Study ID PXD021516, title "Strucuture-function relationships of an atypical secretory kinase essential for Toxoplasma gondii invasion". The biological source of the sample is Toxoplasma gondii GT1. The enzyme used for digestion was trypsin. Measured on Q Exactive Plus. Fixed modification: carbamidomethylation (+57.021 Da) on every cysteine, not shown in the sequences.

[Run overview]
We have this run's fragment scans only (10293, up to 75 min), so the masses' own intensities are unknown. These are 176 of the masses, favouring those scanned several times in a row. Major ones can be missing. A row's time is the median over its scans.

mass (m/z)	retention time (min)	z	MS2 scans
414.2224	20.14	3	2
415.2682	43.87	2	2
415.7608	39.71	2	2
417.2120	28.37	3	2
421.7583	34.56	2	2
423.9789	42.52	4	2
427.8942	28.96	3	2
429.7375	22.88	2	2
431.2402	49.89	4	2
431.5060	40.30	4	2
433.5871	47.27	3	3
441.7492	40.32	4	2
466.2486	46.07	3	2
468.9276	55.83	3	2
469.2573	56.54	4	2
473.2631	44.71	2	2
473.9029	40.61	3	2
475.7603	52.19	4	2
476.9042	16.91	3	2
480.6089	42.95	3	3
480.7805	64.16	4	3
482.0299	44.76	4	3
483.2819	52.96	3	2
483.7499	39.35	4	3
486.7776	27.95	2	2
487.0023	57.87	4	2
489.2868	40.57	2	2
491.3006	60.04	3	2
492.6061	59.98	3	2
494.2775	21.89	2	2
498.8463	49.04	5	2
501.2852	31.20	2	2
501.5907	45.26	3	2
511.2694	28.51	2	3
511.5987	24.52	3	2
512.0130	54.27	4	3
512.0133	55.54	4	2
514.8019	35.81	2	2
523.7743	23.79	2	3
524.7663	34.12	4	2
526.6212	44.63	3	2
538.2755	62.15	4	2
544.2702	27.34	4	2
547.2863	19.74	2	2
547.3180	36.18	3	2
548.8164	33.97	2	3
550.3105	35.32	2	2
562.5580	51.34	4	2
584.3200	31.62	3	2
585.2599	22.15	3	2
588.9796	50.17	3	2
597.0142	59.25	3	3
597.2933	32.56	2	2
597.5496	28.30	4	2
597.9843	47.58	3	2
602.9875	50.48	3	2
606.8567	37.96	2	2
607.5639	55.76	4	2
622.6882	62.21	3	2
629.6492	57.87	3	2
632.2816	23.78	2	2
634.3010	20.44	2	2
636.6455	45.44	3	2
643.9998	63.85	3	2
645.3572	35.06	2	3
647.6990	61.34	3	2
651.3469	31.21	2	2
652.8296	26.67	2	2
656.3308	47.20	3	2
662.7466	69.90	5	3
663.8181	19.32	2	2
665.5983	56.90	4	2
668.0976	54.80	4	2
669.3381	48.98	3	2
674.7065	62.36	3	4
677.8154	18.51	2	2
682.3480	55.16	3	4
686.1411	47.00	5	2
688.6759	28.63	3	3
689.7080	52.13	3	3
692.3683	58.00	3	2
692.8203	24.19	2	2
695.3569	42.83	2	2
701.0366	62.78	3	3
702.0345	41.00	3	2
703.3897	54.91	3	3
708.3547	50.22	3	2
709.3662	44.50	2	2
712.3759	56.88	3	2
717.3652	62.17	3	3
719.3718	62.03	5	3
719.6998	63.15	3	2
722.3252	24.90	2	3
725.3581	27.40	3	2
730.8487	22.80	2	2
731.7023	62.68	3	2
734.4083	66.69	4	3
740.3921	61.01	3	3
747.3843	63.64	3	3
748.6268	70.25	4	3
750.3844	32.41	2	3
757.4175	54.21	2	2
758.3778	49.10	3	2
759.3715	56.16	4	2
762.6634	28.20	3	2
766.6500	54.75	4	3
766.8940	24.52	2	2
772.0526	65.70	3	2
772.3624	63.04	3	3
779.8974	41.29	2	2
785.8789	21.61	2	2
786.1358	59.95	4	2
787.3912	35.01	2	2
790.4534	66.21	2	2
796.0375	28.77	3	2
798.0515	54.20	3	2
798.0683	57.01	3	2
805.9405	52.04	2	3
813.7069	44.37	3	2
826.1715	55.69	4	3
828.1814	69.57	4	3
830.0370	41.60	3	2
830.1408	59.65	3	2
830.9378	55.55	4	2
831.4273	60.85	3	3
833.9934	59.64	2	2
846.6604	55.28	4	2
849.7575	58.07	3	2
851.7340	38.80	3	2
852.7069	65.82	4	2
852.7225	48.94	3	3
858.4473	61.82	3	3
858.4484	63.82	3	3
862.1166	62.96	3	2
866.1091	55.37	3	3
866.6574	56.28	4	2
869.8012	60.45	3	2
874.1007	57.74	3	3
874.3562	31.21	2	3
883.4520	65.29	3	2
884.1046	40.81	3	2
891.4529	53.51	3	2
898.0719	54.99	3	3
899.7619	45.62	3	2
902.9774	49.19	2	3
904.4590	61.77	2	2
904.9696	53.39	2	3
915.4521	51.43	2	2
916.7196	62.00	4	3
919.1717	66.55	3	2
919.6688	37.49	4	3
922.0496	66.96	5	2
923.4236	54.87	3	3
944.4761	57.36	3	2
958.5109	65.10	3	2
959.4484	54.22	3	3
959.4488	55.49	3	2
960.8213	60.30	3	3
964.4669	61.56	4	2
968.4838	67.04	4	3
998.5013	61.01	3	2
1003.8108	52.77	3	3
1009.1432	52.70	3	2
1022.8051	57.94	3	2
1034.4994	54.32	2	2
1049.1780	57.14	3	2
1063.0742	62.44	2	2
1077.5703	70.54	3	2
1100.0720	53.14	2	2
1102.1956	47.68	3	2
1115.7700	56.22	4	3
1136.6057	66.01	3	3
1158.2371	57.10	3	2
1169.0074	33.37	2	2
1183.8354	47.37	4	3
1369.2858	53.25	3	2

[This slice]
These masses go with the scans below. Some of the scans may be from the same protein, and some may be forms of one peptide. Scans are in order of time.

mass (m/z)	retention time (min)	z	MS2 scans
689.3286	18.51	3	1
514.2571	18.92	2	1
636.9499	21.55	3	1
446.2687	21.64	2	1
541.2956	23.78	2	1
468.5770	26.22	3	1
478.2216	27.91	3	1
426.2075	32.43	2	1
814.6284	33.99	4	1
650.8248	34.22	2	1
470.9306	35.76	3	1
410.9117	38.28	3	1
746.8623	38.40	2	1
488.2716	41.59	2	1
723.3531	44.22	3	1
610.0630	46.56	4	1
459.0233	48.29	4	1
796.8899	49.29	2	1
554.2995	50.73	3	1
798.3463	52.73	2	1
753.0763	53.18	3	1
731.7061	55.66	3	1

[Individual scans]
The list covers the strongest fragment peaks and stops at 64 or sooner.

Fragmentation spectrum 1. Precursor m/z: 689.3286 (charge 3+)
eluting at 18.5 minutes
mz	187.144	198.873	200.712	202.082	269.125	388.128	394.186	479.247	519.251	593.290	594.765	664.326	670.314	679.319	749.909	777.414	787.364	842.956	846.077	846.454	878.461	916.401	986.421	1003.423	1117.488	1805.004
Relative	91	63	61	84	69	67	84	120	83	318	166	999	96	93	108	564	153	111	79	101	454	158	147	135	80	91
Top candidate: KGETQNEESNATLANSSTGK - strong
Source protein: Transmembrane protein (TGGT1_290700, S7W4F0)
What each peak is:
| m/z | ion |
|---|---|
| 479.25 | y5 |
| 593.29 | y6 +N |
| 664.33 | y7 +A |
| 777.41 | y8 +L |
| 878.46 | y9 +T |
| 787.36 | b7 |
| 394.19 | b7 2+ |
| 916.40 | b8 +E |
| 1003.42 | b9 +S |
| 1117.49 | b10 +N |
| 594.77 | b11 2+ +A |
| 986.42 | b9-NH3 |
| 202.08 | SN internal |

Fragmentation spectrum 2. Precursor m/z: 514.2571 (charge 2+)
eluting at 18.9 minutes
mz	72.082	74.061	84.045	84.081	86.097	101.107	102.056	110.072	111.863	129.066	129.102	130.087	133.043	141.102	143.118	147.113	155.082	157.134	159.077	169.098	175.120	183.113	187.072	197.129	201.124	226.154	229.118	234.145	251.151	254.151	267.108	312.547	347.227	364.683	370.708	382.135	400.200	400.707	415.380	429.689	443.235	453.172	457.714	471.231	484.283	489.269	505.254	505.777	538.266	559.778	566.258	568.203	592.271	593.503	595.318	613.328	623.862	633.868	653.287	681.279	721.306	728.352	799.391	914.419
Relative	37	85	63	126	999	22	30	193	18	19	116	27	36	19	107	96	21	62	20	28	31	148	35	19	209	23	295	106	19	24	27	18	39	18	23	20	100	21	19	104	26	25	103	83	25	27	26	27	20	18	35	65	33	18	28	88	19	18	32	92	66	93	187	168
Top candidate: LDADEHLSK - very strong
Source protein: Putative thioredoxin (TGGT1_209950, A0A125YJX1)
What each peak is:
| m/z | ion |
|---|---|
| 147.11 | y1 +K |
| 234.15 | y2 +S |
| 347.23 | y3 +L |
| 484.28 | y4 +H |
| 613.33 | y5 +E |
| 728.35 | y6 +D |
| 364.68 | y6 2+ |
| 799.39 | y7 +A |
| 400.20 | y7 2+ |
| 914.42 | y8 +D |
| 457.71 | y8 2+ |
| 229.12 | b2 +LD |
| 681.28 | b6 |
| 129.10 | y1-H2O |
| 130.09 | y1-NH3 |
| 595.32 | y5-H2O |
| 201.12 | a2 |
| 653.29 | a6 |
| 505.25 | precursor-H2O 2+ |
| 159.08 | DA-CO internal |
| 187.07 | DA internal |
| 251.15 | HL internal |
| 267.11 | EH internal |
| 382.14 | DEH internal |
| 453.17 | ADEH internal |
| 84.05 | imm(E-H2O) |
| 84.08 | imm(K-NH3) |
| 86.10 | imm(L/I) |
| 101.11 | imm(K) |
| 102.06 | imm(E) |
| 110.07 | imm(H) |

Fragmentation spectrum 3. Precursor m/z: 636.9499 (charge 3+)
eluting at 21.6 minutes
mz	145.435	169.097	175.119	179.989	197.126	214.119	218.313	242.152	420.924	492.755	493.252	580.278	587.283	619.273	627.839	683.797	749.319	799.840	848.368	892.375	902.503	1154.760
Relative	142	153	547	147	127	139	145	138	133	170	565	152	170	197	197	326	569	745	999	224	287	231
Top candidate: VNPTMESASQDSSREDR - strong
Source protein: Polynucleotide kinase 3 phosphatase (TGGT1_208320, S7UJT1)
What each peak is:
| m/z | ion |
|---|---|
| 175.12 | y1 +R |
| 619.27 | y11 2+ |
| 683.80 | y12 2+ +E |
| 749.32 | y13 2+ +M |
| 799.84 | y14 2+ +T |
| 848.37 | y15 2+ +P |
| 214.12 | b2 +VN |

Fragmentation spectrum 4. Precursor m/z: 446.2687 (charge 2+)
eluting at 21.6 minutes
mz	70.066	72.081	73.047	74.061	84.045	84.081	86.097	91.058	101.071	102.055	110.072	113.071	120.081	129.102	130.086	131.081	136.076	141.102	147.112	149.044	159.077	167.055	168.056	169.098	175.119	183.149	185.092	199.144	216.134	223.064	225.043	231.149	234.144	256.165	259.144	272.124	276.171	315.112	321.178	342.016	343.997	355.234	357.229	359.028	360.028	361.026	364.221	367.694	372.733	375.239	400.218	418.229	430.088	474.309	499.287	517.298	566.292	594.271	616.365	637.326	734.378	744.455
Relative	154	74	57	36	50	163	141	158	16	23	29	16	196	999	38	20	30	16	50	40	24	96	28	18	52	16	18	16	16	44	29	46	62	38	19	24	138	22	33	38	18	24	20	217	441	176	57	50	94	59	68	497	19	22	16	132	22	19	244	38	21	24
Top candidate: FKVVPSSK - very strong
Source protein: Putative thioredoxin (TGGT1_209950, A0A125YJX1)
What each peak is:
| m/z | ion |
|---|---|
| 147.11 | y1 +K |
| 234.14 | y2 +S |
| 321.18 | y3 +S |
| 418.23 | y4 +P |
| 517.30 | y5 +V |
| 616.37 | y6 +V |
| 744.46 | y7 +K |
| 372.73 | y7 2+ |
| 276.17 | b2 +FK |
| 375.24 | b3 +V |
| 474.31 | b4 +V |
| 129.10 | y1-H2O |
| 130.09 | y1-NH3 |
| 216.13 | y2-H2O |
| 400.22 | y4-H2O |
| 499.29 | y5-H2O |
| 364.22 | y7-NH3 2+ |
| 259.14 | b2-NH3 |
| 357.23 | b3-H2O |
| 272.12 | PSS internal |
| 70.07 | imm(P) |
| 72.08 | imm(V) |
| 84.08 | imm(K-NH3) |
| 120.08 | imm(F) |

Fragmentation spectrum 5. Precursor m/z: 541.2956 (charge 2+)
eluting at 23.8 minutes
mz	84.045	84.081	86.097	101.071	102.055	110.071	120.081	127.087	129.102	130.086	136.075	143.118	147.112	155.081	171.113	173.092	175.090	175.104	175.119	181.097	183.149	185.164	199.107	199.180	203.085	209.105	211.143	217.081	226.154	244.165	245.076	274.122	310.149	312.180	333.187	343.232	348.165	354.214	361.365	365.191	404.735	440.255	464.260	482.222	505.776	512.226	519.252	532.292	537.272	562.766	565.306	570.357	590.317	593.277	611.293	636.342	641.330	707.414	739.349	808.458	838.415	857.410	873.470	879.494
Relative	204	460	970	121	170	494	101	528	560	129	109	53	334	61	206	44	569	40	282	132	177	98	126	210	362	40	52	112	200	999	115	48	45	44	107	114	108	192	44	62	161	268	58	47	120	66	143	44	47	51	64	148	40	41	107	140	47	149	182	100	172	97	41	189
Top candidate: AMATHVQVPK - very strong
Source protein: Putative thioredoxin (TGGT1_209950, A0A125YJX1)
What each peak is:
| m/z | ion |
|---|---|
| 147.11 | y1 +K |
| 244.17 | y2 +P |
| 343.23 | y3 +V |
| 570.36 | y5 +VQ |
| 707.41 | y6 +H |
| 354.21 | y6 2+ |
| 808.46 | y7 +T |
| 404.74 | y7 2+ |
| 879.49 | y8 +A |
| 440.26 | y8 2+ |
| 505.78 | y9 2+ +M |
| 203.09 | b2 +AM |
| 274.12 | b3 +A |
| 512.23 | b5 +TH |
| 611.29 | b6 +V |
| 739.35 | b7 +Q |
| 838.42 | b8 +V |
| 129.10 | y1-H2O |
| 130.09 | y1-NH3 |
| 226.15 | y2-H2O |
| 593.28 | b6-H2O |
| 175.09 | a2 |
| 532.29 | precursor-H2O 2+ |
| 155.08 | AT-H2O internal |
| 173.09 | AT internal |
| 310.15 | ATH internal |
| 365.19 | HVQ internal |
| 464.26 | HVQV internal |
| 84.05 | imm(Q-NH3) |
| 84.08 | imm(K-NH3) |
| 101.07 | imm(Q) |
| 110.07 | imm(H) |

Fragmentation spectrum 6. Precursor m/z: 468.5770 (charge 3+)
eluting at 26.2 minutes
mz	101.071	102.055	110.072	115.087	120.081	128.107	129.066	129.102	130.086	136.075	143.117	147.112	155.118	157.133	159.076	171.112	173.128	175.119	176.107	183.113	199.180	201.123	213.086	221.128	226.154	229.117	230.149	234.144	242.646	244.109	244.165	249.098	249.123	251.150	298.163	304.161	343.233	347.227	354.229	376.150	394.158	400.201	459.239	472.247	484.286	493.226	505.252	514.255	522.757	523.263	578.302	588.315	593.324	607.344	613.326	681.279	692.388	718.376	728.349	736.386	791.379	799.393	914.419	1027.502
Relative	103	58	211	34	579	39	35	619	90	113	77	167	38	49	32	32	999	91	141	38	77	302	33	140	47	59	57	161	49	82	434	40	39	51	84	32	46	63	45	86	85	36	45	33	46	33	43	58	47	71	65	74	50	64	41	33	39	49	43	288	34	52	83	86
Against scan 2, the neutral mass is about 376.21 Da heavier. Recurring here: that scan's y2, y3, y4, y5, y6, y7, y7 2+ and y8.
Top candidate: FTKLDADEHLSK - very strong
Source protein: Putative thioredoxin (TGGT1_209950, A0A125YJX1)
What each peak is:
| m/z | ion |
|---|---|
| 147.11 | y1 +K |
| 234.14 | y2 +S |
| 347.23 | y3 +L |
| 484.29 | y4 +H |
| 242.65 | y4 2+ |
| 613.33 | y5 +E |
| 728.35 | y6 +D |
| 799.39 | y7 +A |
| 400.20 | y7 2+ |
| 914.42 | y8 +D |
| 1027.50 | y9 +L |
| 514.26 | y9 2+ |
| 578.30 | y10 2+ +K |
| 249.12 | b2 +FT |
| 129.10 | y1-H2O |
| 130.09 | y1-NH3 |
| 298.16 | y5-H2O 2+ |
| 505.25 | y9-H2O 2+ |
| 221.13 | a2 |
| 343.23 | TKL internal |
| 102.06 | imm(E) |
| 110.07 | imm(H) |
| 120.08 | imm(F) |

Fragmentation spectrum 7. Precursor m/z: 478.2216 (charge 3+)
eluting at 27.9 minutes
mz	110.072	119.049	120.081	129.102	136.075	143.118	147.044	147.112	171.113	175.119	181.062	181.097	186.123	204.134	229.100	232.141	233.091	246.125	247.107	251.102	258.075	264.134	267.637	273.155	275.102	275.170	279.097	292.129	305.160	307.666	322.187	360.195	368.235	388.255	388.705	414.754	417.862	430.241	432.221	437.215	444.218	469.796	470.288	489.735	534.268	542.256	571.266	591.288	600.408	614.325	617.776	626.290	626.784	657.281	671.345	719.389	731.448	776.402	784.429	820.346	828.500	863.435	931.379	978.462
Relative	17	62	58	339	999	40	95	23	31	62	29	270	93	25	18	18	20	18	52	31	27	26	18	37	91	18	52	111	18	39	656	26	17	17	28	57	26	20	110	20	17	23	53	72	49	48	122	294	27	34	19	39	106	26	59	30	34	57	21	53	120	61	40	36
Top candidate: YQYDSGKGPDFR - very strong
Source protein: Putative thioredoxin (TGGT1_209950, A0A125YJX1)
What each peak is:
| m/z | ion |
|---|---|
| 175.12 | y1 +R |
| 322.19 | y2 +F |
| 437.22 | y3 +D |
| 534.27 | y4 +P |
| 267.64 | y4 2+ |
| 591.29 | y5 +G |
| 360.20 | y6 2+ +K |
| 776.40 | y7 +G |
| 388.71 | y7 2+ |
| 863.44 | y8 +S |
| 432.22 | y8 2+ |
| 978.46 | y9 +D |
| 489.74 | y9 2+ |
| 571.27 | y10 2+ +Y |
| 292.13 | b2 +YQ |
| 305.16 | y2-NH3 |
| 626.29 | y11-H2O 2+ |
| 626.78 | y11-NH3 2+ |
| 275.10 | b2-NH3 |
| 264.13 | a2 |
| 186.12 | GK internal |
| 251.10 | YD-CO internal |
| 273.16 | SGK internal |
| 279.10 | YD internal |
| 120.08 | imm(F) |
| 136.08 | imm(Y) |
Looks chimeric with: KPMIVLAGK (2+, m/z 478.80): y1 147.11, y2 204.13, y3 275.17, y4 388.26, y6 600.41, y7 731.45, y8 828.50

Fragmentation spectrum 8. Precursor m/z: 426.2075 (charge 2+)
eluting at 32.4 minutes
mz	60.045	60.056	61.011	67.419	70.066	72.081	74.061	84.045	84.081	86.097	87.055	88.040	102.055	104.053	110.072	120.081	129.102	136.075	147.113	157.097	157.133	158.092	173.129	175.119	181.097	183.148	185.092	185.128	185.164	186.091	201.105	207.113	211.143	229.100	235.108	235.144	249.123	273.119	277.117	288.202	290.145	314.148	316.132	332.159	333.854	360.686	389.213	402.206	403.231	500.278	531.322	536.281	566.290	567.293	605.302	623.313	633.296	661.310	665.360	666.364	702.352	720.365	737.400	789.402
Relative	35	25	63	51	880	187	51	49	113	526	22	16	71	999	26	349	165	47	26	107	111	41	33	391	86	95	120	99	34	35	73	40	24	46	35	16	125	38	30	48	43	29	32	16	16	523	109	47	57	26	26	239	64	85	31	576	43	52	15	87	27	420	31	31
Top candidate: MPSFVDR - very strong
Source protein: Putative thioredoxin (TGGT1_209950, A0A125YJX1)
What each peak is:
| m/z | ion |
|---|---|
| 175.12 | y1 +R |
| 290.15 | y2 +D |
| 389.21 | y3 +V |
| 536.28 | y4 +F |
| 623.31 | y5 +S |
| 720.37 | y6 +P |
| 360.69 | y6 2+ |
| 229.10 | b2 +MP |
| 316.13 | b3 +S |
| 158.09 | y1-NH3 |
| 273.12 | y2-NH3 |
| 605.30 | y5-H2O |
| 702.35 | y6-H2O |
| 201.11 | a2 |
| 157.10 | PS-CO internal |
| 185.09 | PS internal |
| 207.11 | SF-CO internal |
| 235.11 | SF internal |
| 314.15 | PSF-H2O internal |
| 332.16 | PSF internal |
| 60.05 | imm(S) |
| 70.07 | imm(P) |
| 72.08 | imm(V) |
| 88.04 | imm(D) |
| 104.05 | imm(M) |
| 120.08 | imm(F) |

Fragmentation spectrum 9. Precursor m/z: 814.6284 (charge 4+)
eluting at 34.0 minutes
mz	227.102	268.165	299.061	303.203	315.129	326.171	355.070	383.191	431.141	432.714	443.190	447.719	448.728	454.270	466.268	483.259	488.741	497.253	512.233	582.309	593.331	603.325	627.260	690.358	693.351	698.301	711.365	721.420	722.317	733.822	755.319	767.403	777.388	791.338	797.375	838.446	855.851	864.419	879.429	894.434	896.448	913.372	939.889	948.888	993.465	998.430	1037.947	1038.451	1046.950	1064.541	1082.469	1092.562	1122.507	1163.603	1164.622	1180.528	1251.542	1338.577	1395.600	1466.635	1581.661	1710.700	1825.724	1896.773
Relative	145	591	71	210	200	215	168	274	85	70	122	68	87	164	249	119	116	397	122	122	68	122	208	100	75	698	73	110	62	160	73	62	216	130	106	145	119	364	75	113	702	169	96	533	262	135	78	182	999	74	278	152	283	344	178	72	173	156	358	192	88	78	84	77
Top candidate: NAEQKPEVPVAPVADEDAGSEEESSSHYGVK - very strong
Source protein: Transmembrane protein (TGGT1_290700, S7W4F0)
What each peak is:
| m/z | ion |
|---|---|
| 303.20 | y3 +GVK |
| 466.27 | y4 +Y |
| 603.33 | y5 +H |
| 690.36 | y6 +S |
| 777.39 | y7 +S |
| 864.42 | y8 +S |
| 432.71 | y8 2+ |
| 993.47 | y9 +E |
| 1122.51 | y10 +E |
| 1251.54 | y11 +E |
| 1338.58 | y12 +S |
| 1395.60 | y13 +G |
| 698.30 | y13 2+ |
| 1466.64 | y14 +A |
| 733.82 | y14 2+ |
| 1581.66 | y15 +D |
| 791.34 | y15 2+ |
| 1710.70 | y16 +E |
| 855.85 | y16 2+ |
| 1825.72 | y17 +D |
| 913.37 | y17 2+ |
| 1896.77 | y18 +A |
| 948.89 | y18 2+ |
| 998.43 | y19 2+ +V |
| 1046.95 | y20 2+ +P |
| 1082.47 | y21 2+ +A |
| 1180.53 | y23 2+ +PV |
| 315.13 | b3 +NAE |
| 443.19 | b4 +Q |
| 797.38 | b7 +KPE |
| 896.45 | b8 +V |
| 448.73 | b8 2+ |
| 497.25 | b9 2+ +P |
| 1092.56 | b10 +V |
| 1163.60 | b11 +A |
| 582.31 | b11 2+ |
| 939.89 | y18-H2O 2+ |
| 1037.95 | y20-H2O 2+ |
| 879.43 | b8-NH3 |
| 488.74 | b9-NH3 2+ |
| 227.10 | PE internal |
| 268.17 | PVA internal |
| 326.17 | PEV internal |
| 383.19 | PVAD internal |
| 431.14 | ADED internal |
| 483.26 | EQKP internal |
| 512.23 | PVADE internal |
| 593.33 | PEVPVA internal |
| 627.26 | PVADED internal |
| 1038.45 | y20-H2O 2+ isotope |

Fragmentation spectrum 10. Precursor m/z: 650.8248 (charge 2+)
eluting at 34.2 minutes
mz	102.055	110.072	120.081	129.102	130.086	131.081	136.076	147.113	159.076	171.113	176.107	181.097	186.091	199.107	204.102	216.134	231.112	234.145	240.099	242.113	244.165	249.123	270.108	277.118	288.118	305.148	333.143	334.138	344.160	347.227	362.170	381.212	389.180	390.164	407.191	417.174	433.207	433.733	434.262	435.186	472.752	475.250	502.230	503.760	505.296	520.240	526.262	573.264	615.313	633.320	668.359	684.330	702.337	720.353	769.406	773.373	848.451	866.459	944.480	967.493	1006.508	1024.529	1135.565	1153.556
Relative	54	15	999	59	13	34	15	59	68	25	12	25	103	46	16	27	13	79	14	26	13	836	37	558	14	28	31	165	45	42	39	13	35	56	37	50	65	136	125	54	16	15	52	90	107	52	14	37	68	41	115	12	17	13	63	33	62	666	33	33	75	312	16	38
Top candidate: FEGTPTYASLSK - very strong
Source protein: Putative thioredoxin (TGGT1_209950, A0A125YJX1)
What each peak is:
| m/z | ion |
|---|---|
| 147.11 | y1 +K |
| 234.15 | y2 +S |
| 347.23 | y3 +L |
| 434.26 | y4 +S |
| 505.30 | y5 +A |
| 668.36 | y6 +Y |
| 769.41 | y7 +T |
| 866.46 | y8 +P |
| 433.73 | y8 2+ |
| 1024.53 | y10 +GT |
| 277.12 | b2 +FE |
| 334.14 | b3 +G |
| 435.19 | b4 +T |
| 129.10 | y1-H2O |
| 130.09 | y1-NH3 |
| 216.13 | y2-H2O |
| 848.45 | y8-H2O |
| 475.25 | y9-H2O 2+ |
| 1006.51 | y10-H2O |
| 503.76 | y10-H2O 2+ |
| 1135.57 | y11-H2O |
| 417.17 | b4-H2O |
| 249.12 | a2 |
| 407.19 | a4 |
| 131.08 | GT-CO internal |
| 159.08 | GT internal |
| 171.11 | TP-CO internal |
| 181.10 | TP-H2O internal |
| 199.11 | TP internal |
| 270.11 | EGT-H2O internal |
| 288.12 | EGT internal |
| 344.16 | PTY-H2O internal |
| 362.17 | PTY internal |
| 433.21 | PTYA internal |
| 520.24 | PTYAS internal |
| 633.32 | PTYASL internal |
| 102.06 | imm(E) |
| 120.08 | imm(F) |
| 136.08 | imm(Y) |

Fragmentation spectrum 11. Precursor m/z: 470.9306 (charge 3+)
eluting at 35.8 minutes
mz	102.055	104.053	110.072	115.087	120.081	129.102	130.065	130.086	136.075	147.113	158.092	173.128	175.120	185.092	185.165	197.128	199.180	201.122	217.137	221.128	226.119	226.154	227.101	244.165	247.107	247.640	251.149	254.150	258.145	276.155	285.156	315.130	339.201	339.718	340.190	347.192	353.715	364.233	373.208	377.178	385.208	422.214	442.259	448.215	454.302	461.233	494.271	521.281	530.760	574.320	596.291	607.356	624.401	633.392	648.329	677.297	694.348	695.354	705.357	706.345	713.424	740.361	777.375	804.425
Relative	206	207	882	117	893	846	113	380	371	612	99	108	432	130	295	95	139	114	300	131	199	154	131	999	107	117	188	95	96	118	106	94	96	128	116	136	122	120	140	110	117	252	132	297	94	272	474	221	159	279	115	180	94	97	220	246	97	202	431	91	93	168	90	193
Top candidate: DKLHLVMINAEK - very strong
Source protein: Putative thioredoxin (TGGT1_209950, A0A125YJX1)
What each peak is:
| m/z | ion |
|---|---|
| 147.11 | y1 +K |
| 276.16 | y2 +E |
| 347.19 | y3 +A |
| 461.23 | y4 +N |
| 574.32 | y5 +I |
| 705.36 | y6 +M |
| 804.43 | y7 +V |
| 494.27 | b4 |
| 247.64 | b4 2+ |
| 607.36 | b5 +L |
| 353.72 | b6 2+ +V |
| 129.10 | y1-H2O |
| 130.09 | y1-NH3 |
| 258.15 | y2-H2O |
| 226.12 | b2-H2O |
| 227.10 | b2-NH3 |
| 339.20 | b3-H2O |
| 340.19 | b3-NH3 |
| 315.13 | NAE internal |
| 364.23 | LHL internal |
| 102.06 | imm(E) |
| 104.05 | imm(M) |
| 110.07 | imm(H) |
Looks chimeric with: HANVVLESLASDR (3+, m/z 470.92): y1 175.12, y3 377.18, b4 422.21, y4 448.22, b5 521.28, y6 648.33, y7 777.38

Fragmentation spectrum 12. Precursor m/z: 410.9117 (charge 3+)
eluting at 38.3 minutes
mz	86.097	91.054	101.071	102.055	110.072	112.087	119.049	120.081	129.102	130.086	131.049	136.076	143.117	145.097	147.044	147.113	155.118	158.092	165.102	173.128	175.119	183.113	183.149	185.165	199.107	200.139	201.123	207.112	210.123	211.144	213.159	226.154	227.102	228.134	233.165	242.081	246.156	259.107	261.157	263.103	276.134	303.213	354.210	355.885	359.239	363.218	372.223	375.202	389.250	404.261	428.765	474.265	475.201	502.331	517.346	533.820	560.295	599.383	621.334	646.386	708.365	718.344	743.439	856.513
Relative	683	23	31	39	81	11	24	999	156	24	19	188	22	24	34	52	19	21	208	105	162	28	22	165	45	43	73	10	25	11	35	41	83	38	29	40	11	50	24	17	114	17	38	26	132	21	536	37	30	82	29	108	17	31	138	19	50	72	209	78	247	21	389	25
Top candidate: FQVIPELTKR - very strong
Source protein: Putative thioredoxin (TGGT1_209950, A0A125YJX1)
What each peak is:
| m/z | ion |
|---|---|
| 175.12 | y1 +R |
| 303.21 | y2 +K |
| 404.26 | y3 +T |
| 517.35 | y4 +L |
| 646.39 | y5 +E |
| 743.44 | y6 +P |
| 372.22 | y6 2+ |
| 428.77 | y7 2+ +I |
| 276.13 | b2 +FQ |
| 375.20 | b3 +V |
| 158.09 | y1-NH3 |
| 363.22 | y6-H2O 2+ |
| 533.82 | y9-NH3 2+ |
| 259.11 | b2-NH3 |
| 183.15 | IP-CO internal |
| 185.17 | VI-CO internal |
| 199.11 | PE-CO internal |
| 200.14 | QV-CO internal |
| 211.14 | IP internal |
| 213.16 | VI internal |
| 227.10 | PE internal |
| 228.13 | QV internal |
| 86.10 | imm(L/I) |
| 101.07 | imm(Q) |
| 102.06 | imm(E) |
| 112.09 | imm(R-NH3) |
| 120.08 | imm(F) |

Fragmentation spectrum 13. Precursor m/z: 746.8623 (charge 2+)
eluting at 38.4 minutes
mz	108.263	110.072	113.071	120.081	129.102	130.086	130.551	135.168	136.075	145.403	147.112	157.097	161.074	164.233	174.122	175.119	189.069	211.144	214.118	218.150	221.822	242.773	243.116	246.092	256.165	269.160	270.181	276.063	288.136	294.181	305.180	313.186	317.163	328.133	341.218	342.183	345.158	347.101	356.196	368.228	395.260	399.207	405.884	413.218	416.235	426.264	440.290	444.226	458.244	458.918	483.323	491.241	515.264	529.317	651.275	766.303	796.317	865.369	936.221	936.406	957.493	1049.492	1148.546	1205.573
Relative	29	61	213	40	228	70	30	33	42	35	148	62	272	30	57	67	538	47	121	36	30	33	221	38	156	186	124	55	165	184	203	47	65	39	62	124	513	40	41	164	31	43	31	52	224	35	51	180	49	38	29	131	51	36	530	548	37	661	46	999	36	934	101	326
Top candidate: GMVGVLAVDCGESAK - very strong
Source protein: Putative thioredoxin (TGGT1_209950, A0A125YJX1)
What each peak is:
| m/z | ion |
|---|---|
| 147.11 | y1 +K |
| 218.15 | y2 +A |
| 305.18 | y3 +S |
| 491.24 | y5 +GE |
| 651.28 | y6 +C |
| 766.30 | y7 +D |
| 865.37 | y8 +V |
| 936.41 | y9 +A |
| 1049.49 | y10 +L |
| 1205.57 | y12 +GV |
| 189.07 | b2 +GM |
| 288.14 | b3 +V |
| 345.16 | b4 +G |
| 444.23 | b5 +V |
| 129.10 | y1-H2O |
| 130.09 | y1-NH3 |
| 161.07 | a2 |
| 317.16 | a4 |
| 416.24 | a5 |
| 157.10 | VG internal |
| 256.17 | VGV internal |
| 270.18 | GVL internal |
| 276.06 | DC internal |
| 341.22 | GVLA internal |
| 347.10 | CGE internal |

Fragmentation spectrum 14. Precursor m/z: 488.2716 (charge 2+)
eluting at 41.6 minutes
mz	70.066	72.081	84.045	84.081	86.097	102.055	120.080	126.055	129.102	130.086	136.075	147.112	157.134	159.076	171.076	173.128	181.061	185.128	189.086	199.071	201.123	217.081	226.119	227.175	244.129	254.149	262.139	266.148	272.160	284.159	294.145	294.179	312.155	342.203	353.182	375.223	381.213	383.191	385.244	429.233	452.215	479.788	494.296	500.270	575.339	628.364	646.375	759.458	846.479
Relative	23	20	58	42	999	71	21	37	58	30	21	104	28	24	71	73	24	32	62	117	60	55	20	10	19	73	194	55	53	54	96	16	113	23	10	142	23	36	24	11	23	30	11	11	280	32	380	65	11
Top candidate: ESIASLLDK - very strong
Source protein: Putative thioredoxin (TGGT1_209950, A0A125YJX1)
What each peak is:
| m/z | ion |
|---|---|
| 147.11 | y1 +K |
| 262.14 | y2 +D |
| 375.22 | y3 +L |
| 575.34 | y5 +SL |
| 646.38 | y6 +A |
| 759.46 | y7 +I |
| 217.08 | b2 +ES |
| 129.10 | y1-H2O |
| 130.09 | y1-NH3 |
| 244.13 | y2-H2O |
| 628.36 | y6-H2O |
| 199.07 | b2-H2O |
| 312.16 | b3-H2O |
| 383.19 | b4-H2O |
| 102.06 | a1 |
| 189.09 | a2 |
| 157.13 | IA-CO internal |
| 159.08 | AS internal |
| 173.13 | SI-CO internal |
| 185.13 | IA internal |
| 201.12 | SI internal |
| 227.18 | LL internal |
| 254.15 | SIA-H2O internal |
| 272.16 | SIA internal |
| 342.20 | LLD internal |
| 385.24 | IASL internal |
| 429.23 | SLLD internal |
| 84.05 | imm(E-H2O) |
| 84.08 | imm(K-NH3) |
| 86.10 | imm(L/I) |

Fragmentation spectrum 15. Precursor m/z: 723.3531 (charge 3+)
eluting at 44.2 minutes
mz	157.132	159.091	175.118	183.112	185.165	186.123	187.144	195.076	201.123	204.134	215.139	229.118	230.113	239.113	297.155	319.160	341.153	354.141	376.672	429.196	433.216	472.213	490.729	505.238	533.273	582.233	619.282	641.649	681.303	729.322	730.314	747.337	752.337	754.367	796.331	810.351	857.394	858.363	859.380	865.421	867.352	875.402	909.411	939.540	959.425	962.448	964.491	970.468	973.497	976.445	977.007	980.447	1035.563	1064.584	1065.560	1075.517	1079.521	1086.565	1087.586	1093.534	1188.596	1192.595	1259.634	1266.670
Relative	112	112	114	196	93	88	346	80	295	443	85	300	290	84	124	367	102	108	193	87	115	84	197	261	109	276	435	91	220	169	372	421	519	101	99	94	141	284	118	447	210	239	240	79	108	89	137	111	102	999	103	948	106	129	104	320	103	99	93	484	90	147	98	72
Top candidate: IDPMTHDVALVTQQNWDGK - very strong
Source protein: Putative thioredoxin (TGGT1_209950, A0A125YJX1)
What each peak is:
| m/z | ion |
|---|---|
| 204.13 | y2 +GK |
| 319.16 | y3 +D |
| 505.24 | y4 +W |
| 619.28 | y5 +N |
| 747.34 | y6 +Q |
| 875.40 | y7 +Q |
| 976.45 | y8 +T |
| 1075.52 | y9 +V |
| 1188.60 | y10 +L |
| 1259.63 | y11 +A |
| 970.47 | y17 2+ |
| 229.12 | b2 +ID |
| 810.35 | b7 |
| 909.41 | b8 +V |
| 980.45 | b9 +A |
| 490.73 | b9 2+ |
| 1093.53 | b10 +L |
| 1192.60 | b11 +V |
| 186.12 | y2-H2O |
| 729.32 | y6-H2O |
| 730.31 | y6-NH3 |
| 857.39 | y7-H2O |
| 858.36 | y7-NH3 |
| 429.20 | y7-H2O 2+ |
| 959.43 | y8-NH3 |
| 201.12 | a2 |
| 230.11 | TQ internal |
| 239.11 | TH internal |
| 354.14 | THD internal |
| 472.21 | TQQN internal |
| 582.23 | PMTHD internal |
| 681.30 | PMTHDV internal |
| 159.09 | imm(W) |

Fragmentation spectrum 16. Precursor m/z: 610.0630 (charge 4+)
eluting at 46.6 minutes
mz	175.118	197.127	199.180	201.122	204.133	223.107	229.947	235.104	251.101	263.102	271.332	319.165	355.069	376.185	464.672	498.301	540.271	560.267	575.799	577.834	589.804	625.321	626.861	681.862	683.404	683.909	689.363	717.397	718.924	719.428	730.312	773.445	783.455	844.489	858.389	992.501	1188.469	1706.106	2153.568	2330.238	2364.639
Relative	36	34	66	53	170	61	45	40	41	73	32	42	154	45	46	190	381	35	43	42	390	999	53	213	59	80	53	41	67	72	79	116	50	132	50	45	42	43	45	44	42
Relative to scan 15, the neutral mass is about 269.19 Da heavier. Recurring here: scan 15's y2 and y3. Shifted by that mass, divided by the ion's charge: that scan's b2 to 498.30 (b4 here), b9 2+ to 625.32 (b11 2+ here).
Top candidate: IRIDPMTHDVALVTQQNWDGK - strong
Source protein: Putative thioredoxin (TGGT1_209950, A0A125YJX1)
What each peak is:
| m/z | ion |
|---|---|
| 204.13 | y2 +GK |
| 319.17 | y3 +D |
| 498.30 | b4 |
| 540.27 | b9 2+ |
| 589.80 | b10 2+ +V |
| 625.32 | b11 2+ +A |
| 681.86 | b12 2+ +L |
| 730.31 | y6-NH3 |
| 201.12 | VT internal |

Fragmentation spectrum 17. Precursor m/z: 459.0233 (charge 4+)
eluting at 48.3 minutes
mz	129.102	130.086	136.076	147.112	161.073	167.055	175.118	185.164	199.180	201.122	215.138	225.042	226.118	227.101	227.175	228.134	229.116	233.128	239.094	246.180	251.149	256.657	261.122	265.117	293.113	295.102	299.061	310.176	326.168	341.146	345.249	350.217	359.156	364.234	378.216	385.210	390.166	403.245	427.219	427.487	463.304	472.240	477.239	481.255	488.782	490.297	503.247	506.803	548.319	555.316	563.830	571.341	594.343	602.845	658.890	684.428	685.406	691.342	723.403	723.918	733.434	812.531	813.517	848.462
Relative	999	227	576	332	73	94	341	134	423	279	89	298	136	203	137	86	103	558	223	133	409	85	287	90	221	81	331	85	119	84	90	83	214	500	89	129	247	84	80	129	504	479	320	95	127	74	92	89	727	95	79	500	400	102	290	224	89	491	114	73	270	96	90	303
Top candidate: LHLVMINAEKLPEVVK - very strong
Source protein: Putative thioredoxin (TGGT1_209950, A0A125YJX1)
What each peak is:
| m/z | ion |
|---|---|
| 147.11 | y1 +K |
| 246.18 | y2 +V |
| 345.25 | y3 +V |
| 571.34 | y5 +PE |
| 684.43 | y6 +L |
| 812.53 | y7 +K |
| 506.80 | y9 2+ +AE |
| 563.83 | y10 2+ +N |
| 251.15 | b2 +LH |
| 364.23 | b3 +L |
| 463.30 | b4 +V |
| 594.34 | b5 +M |
| 129.10 | y1-H2O |
| 130.09 | y1-NH3 |
| 555.32 | y10-NH3 2+ |
| 326.17 | PEV internal |
| 350.22 | HLV internal |
| 481.26 | HLVM internal |

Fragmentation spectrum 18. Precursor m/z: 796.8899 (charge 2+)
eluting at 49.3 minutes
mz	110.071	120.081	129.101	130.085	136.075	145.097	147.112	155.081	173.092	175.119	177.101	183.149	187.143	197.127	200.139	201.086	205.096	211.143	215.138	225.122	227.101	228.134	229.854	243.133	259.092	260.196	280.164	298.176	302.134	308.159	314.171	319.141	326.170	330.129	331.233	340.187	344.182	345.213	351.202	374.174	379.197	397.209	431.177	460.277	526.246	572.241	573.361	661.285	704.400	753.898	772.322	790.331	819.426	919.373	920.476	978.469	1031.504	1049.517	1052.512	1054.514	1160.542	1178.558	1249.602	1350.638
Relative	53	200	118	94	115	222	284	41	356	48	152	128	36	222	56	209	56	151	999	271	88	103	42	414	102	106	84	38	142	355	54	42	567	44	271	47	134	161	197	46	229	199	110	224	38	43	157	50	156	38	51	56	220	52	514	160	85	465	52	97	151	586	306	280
Top candidate: ELTAEETDMLEALK - very strong
Source protein: Putative thioredoxin (TGGT1_209950, A0A125YJX1)
What each peak is:
| m/z | ion |
|---|---|
| 147.11 | y1 +K |
| 260.20 | y2 +L |
| 331.23 | y3 +A |
| 460.28 | y4 +E |
| 573.36 | y5 +L |
| 704.40 | y6 +M |
| 819.43 | y7 +D |
| 920.48 | y8 +T |
| 1049.52 | y9 +E |
| 1178.56 | y10 +E |
| 1249.60 | y11 +A |
| 1350.64 | y12 +T |
| 243.13 | b2 +EL |
| 344.18 | b3 +T |
| 129.10 | y1-H2O |
| 130.09 | y1-NH3 |
| 1031.50 | y9-H2O |
| 1160.54 | y10-H2O |
| 225.12 | b2-H2O |
| 326.17 | b3-H2O |
| 397.21 | b4-H2O |
| 526.25 | b5-H2O |
| 215.14 | a2 |
| 145.10 | TA-CO internal |
| 155.08 | TA-H2O internal |
| 173.09 | TA internal |
| 201.09 | AE internal |
| 259.09 | EE internal |
| 302.13 | TAE internal |
| 314.17 | LEA internal |
| 330.13 | AEE internal |
| 374.17 | MLE internal |
| 431.18 | TAEE internal |

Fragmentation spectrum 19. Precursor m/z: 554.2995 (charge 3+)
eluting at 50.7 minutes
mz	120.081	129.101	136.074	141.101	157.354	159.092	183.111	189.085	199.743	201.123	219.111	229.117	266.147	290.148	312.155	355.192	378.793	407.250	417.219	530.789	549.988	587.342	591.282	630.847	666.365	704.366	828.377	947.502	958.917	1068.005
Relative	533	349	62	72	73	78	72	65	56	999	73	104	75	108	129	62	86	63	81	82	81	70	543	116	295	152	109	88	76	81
Top candidate: ESIASLLDKISSGNAR - very strong
Source protein: Putative thioredoxin (TGGT1_209950, A0A125YJX1)
What each peak is:
| m/z | ion |
|---|---|
| 417.22 | y4 |
| 591.28 | y6 +SS |
| 704.37 | y7 +I |
| 530.79 | y10 2+ +LDK |
| 630.85 | y12 2+ +SL |
| 666.37 | y13 2+ +A |
| 312.16 | b3-H2O |
| 189.09 | a2 |

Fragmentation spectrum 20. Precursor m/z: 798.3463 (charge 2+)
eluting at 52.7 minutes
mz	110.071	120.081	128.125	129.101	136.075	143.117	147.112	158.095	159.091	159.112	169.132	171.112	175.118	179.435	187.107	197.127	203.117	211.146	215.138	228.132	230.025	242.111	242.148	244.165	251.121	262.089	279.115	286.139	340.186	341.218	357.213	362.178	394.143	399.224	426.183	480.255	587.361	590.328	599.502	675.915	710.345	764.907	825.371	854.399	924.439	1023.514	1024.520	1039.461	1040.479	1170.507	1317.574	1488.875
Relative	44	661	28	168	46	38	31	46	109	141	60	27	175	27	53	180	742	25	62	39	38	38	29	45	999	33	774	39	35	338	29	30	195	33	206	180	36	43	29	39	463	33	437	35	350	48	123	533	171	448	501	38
Top candidate: FMFMDVDTETGFR - very strong
Source protein: Putative thioredoxin (TGGT1_209950, A0A125YJX1)
What each peak is:
| m/z | ion |
|---|---|
| 175.12 | y1 +R |
| 480.26 | y4 +TGF |
| 710.35 | y6 +TE |
| 825.37 | y7 +D |
| 924.44 | y8 +V |
| 1039.46 | y9 +D |
| 1170.51 | y10 +M |
| 1317.57 | y11 +F |
| 279.12 | b2 +FM |
| 426.18 | b3 +F |
| 362.18 | y3-NH3 |
| 251.12 | a2 |
| 394.14 | FMD internal |
| 120.08 | imm(F) |

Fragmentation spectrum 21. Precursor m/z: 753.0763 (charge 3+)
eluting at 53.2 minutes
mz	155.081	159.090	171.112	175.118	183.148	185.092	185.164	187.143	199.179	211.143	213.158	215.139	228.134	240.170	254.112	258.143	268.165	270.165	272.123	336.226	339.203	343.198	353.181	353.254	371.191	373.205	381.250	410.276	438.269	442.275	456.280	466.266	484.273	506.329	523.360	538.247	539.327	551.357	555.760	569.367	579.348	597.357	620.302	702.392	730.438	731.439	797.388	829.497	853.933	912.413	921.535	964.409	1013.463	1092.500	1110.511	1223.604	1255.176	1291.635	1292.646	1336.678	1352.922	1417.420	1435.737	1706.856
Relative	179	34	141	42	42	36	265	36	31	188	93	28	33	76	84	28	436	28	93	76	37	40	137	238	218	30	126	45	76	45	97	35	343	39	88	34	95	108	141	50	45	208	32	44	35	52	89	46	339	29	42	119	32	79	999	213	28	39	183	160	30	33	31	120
Top candidate: AVGPLIPSSVIIPTDMKDFEK - very strong
Source protein: Putative thioredoxin (TGGT1_209950, A0A125YJX1)
What each peak is:
| m/z | ion |
|---|---|
| 538.25 | y4 |
| 797.39 | y6 +MK |
| 912.41 | y7 +D |
| 1013.46 | y8 +T |
| 1110.51 | y9 +P |
| 555.76 | y9 2+ |
| 1223.60 | y10 +I |
| 1336.68 | y11 +I |
| 1435.74 | y12 +V |
| 1706.86 | y15 +PSS |
| 853.93 | y15 2+ |
| 171.11 | b2 +AV |
| 228.13 | b3 +G |
| 438.27 | b5 +PL |
| 551.36 | b6 +I |
| 921.54 | b10 |
| 258.14 | y2-H2O |
| 1092.50 | y9-H2O |
| 410.28 | a5 |
| 523.36 | a6 |
| 254.11 | PSS-H2O internal |
| 268.17 | GPL internal |
| 272.12 | PSS internal |
| 371.19 | PSSV internal |
| 381.25 | GPLI internal |
| 484.27 | PSSVI internal |
| 597.36 | PSSVII internal |

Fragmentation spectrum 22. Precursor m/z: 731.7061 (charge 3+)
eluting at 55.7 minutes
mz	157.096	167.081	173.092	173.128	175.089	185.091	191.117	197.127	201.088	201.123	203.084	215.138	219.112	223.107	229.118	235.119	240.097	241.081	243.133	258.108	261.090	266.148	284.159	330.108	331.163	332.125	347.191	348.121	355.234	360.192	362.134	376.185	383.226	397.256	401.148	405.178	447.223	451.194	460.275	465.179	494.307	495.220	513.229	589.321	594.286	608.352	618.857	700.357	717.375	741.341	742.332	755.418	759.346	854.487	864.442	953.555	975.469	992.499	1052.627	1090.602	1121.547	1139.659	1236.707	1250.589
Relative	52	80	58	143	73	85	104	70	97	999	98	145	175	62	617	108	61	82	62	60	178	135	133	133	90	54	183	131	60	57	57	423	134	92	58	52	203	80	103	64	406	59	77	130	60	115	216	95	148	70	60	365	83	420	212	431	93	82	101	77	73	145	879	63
Top candidate: DLFAMESYPSVVVFNPHLK - very strong
Source protein: Putative thioredoxin (TGGT1_209950, A0A125YJX1)
What each peak is:
| m/z | ion |
|---|---|
| 397.26 | y3 +HLK |
| 494.31 | y4 +P |
| 608.35 | y5 +N |
| 755.42 | y6 +F |
| 854.49 | y7 +V |
| 953.56 | y8 +V |
| 1052.63 | y9 +V |
| 1139.66 | y10 +S |
| 1236.71 | y11 +P |
| 618.86 | y11 2+ |
| 229.12 | b2 +DL |
| 376.19 | b3 +F |
| 447.22 | b4 +A |
| 201.12 | a2 |
| 157.10 | PS-CO internal |
| 167.08 | PS-H2O internal |
| 175.09 | AM-CO internal |
| 185.09 | PS internal |
| 191.12 | FA-CO internal |
| 203.08 | AM internal |
| 219.11 | FA internal |
| 235.12 | PH internal |
| 261.09 | ME internal |
| 266.15 | PSV-H2O internal |
| 284.16 | PSV internal |
| 330.11 | MES-H2O internal |
| 332.13 | AME internal |
| 348.12 | MES internal |
| 383.23 | PSVV internal |

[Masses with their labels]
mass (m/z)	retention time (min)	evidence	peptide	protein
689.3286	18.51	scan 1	KGETQNEESNATLANSSTGK	Transmembrane protein (S7W4F0)
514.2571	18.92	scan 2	LDADEHLSK	Putative thioredoxin (A0A125YJX1)
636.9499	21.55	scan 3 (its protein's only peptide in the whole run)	VNPTMESASQDSSREDR	Polynucleotide kinase 3 phosphatase (S7UJT1) (rests on one peptide)
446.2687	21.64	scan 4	FKVVPSSK	Putative thioredoxin (A0A125YJX1)
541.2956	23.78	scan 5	AMATHVQVPK	Putative thioredoxin (A0A125YJX1)
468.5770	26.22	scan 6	FTKLDADEHLSK	Putative thioredoxin (A0A125YJX1)
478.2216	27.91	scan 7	YQYDSGKGPDFR	Putative thioredoxin (A0A125YJX1)
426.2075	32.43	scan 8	MPSFVDR	Putative thioredoxin (A0A125YJX1)
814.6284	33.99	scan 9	NAEQKPEVPVAPVADEDAGSEEESSSHYGVK	Transmembrane protein (S7W4F0)
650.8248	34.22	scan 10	FEGTPTYASLSK	Putative thioredoxin (A0A125YJX1)
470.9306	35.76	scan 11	DKLHLVMINAEK	Putative thioredoxin (A0A125YJX1)
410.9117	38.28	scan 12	FQVIPELTKR	Putative thioredoxin (A0A125YJX1)
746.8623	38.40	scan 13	GMVGVLAVDCGESAK	Putative thioredoxin (A0A125YJX1)
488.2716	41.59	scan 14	ESIASLLDK	Putative thioredoxin (A0A125YJX1)
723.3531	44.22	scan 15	IDPMTHDVALVTQQNWDGK	Putative thioredoxin (A0A125YJX1)
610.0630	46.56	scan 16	IRIDPMTHDVALVTQQNWDGK	Putative thioredoxin (A0A125YJX1)
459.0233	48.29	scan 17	LHLVMINAEKLPEVVK	Putative thioredoxin (A0A125YJX1)
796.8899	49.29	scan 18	ELTAEETDMLEALK	Putative thioredoxin (A0A125YJX1)
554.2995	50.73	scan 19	ESIASLLDKISSGNAR	Putative thioredoxin (A0A125YJX1)
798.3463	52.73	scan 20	FMFMDVDTETGFR	Putative thioredoxin (A0A125YJX1)
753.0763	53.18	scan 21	AVGPLIPSSVIIPTDMKDFEK	Putative thioredoxin (A0A125YJX1)
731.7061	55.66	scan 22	DLFAMESYPSVVVFNPHLK	Putative thioredoxin (A0A125YJX1)

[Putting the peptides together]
- Scans 1 and 9: 2 peptides of Transmembrane protein (TGGT1_290700, S7W4F0). These scans cover residues 47-77 and 205-224 of its 312 residues.
- Scans 2, 4, 5, 6, 7, 8, 10, 11, 12, 13, 14, 15, 16, 17, 18, 19, 20, 21 and 22: 19 peptides of Putative thioredoxin (TGGT1_209950, A0A125YJX1). These scans cover residues 26-46, 85-99, 125-167, 190-207, 273-282, 306-363 and 366-408 of its 424 residues.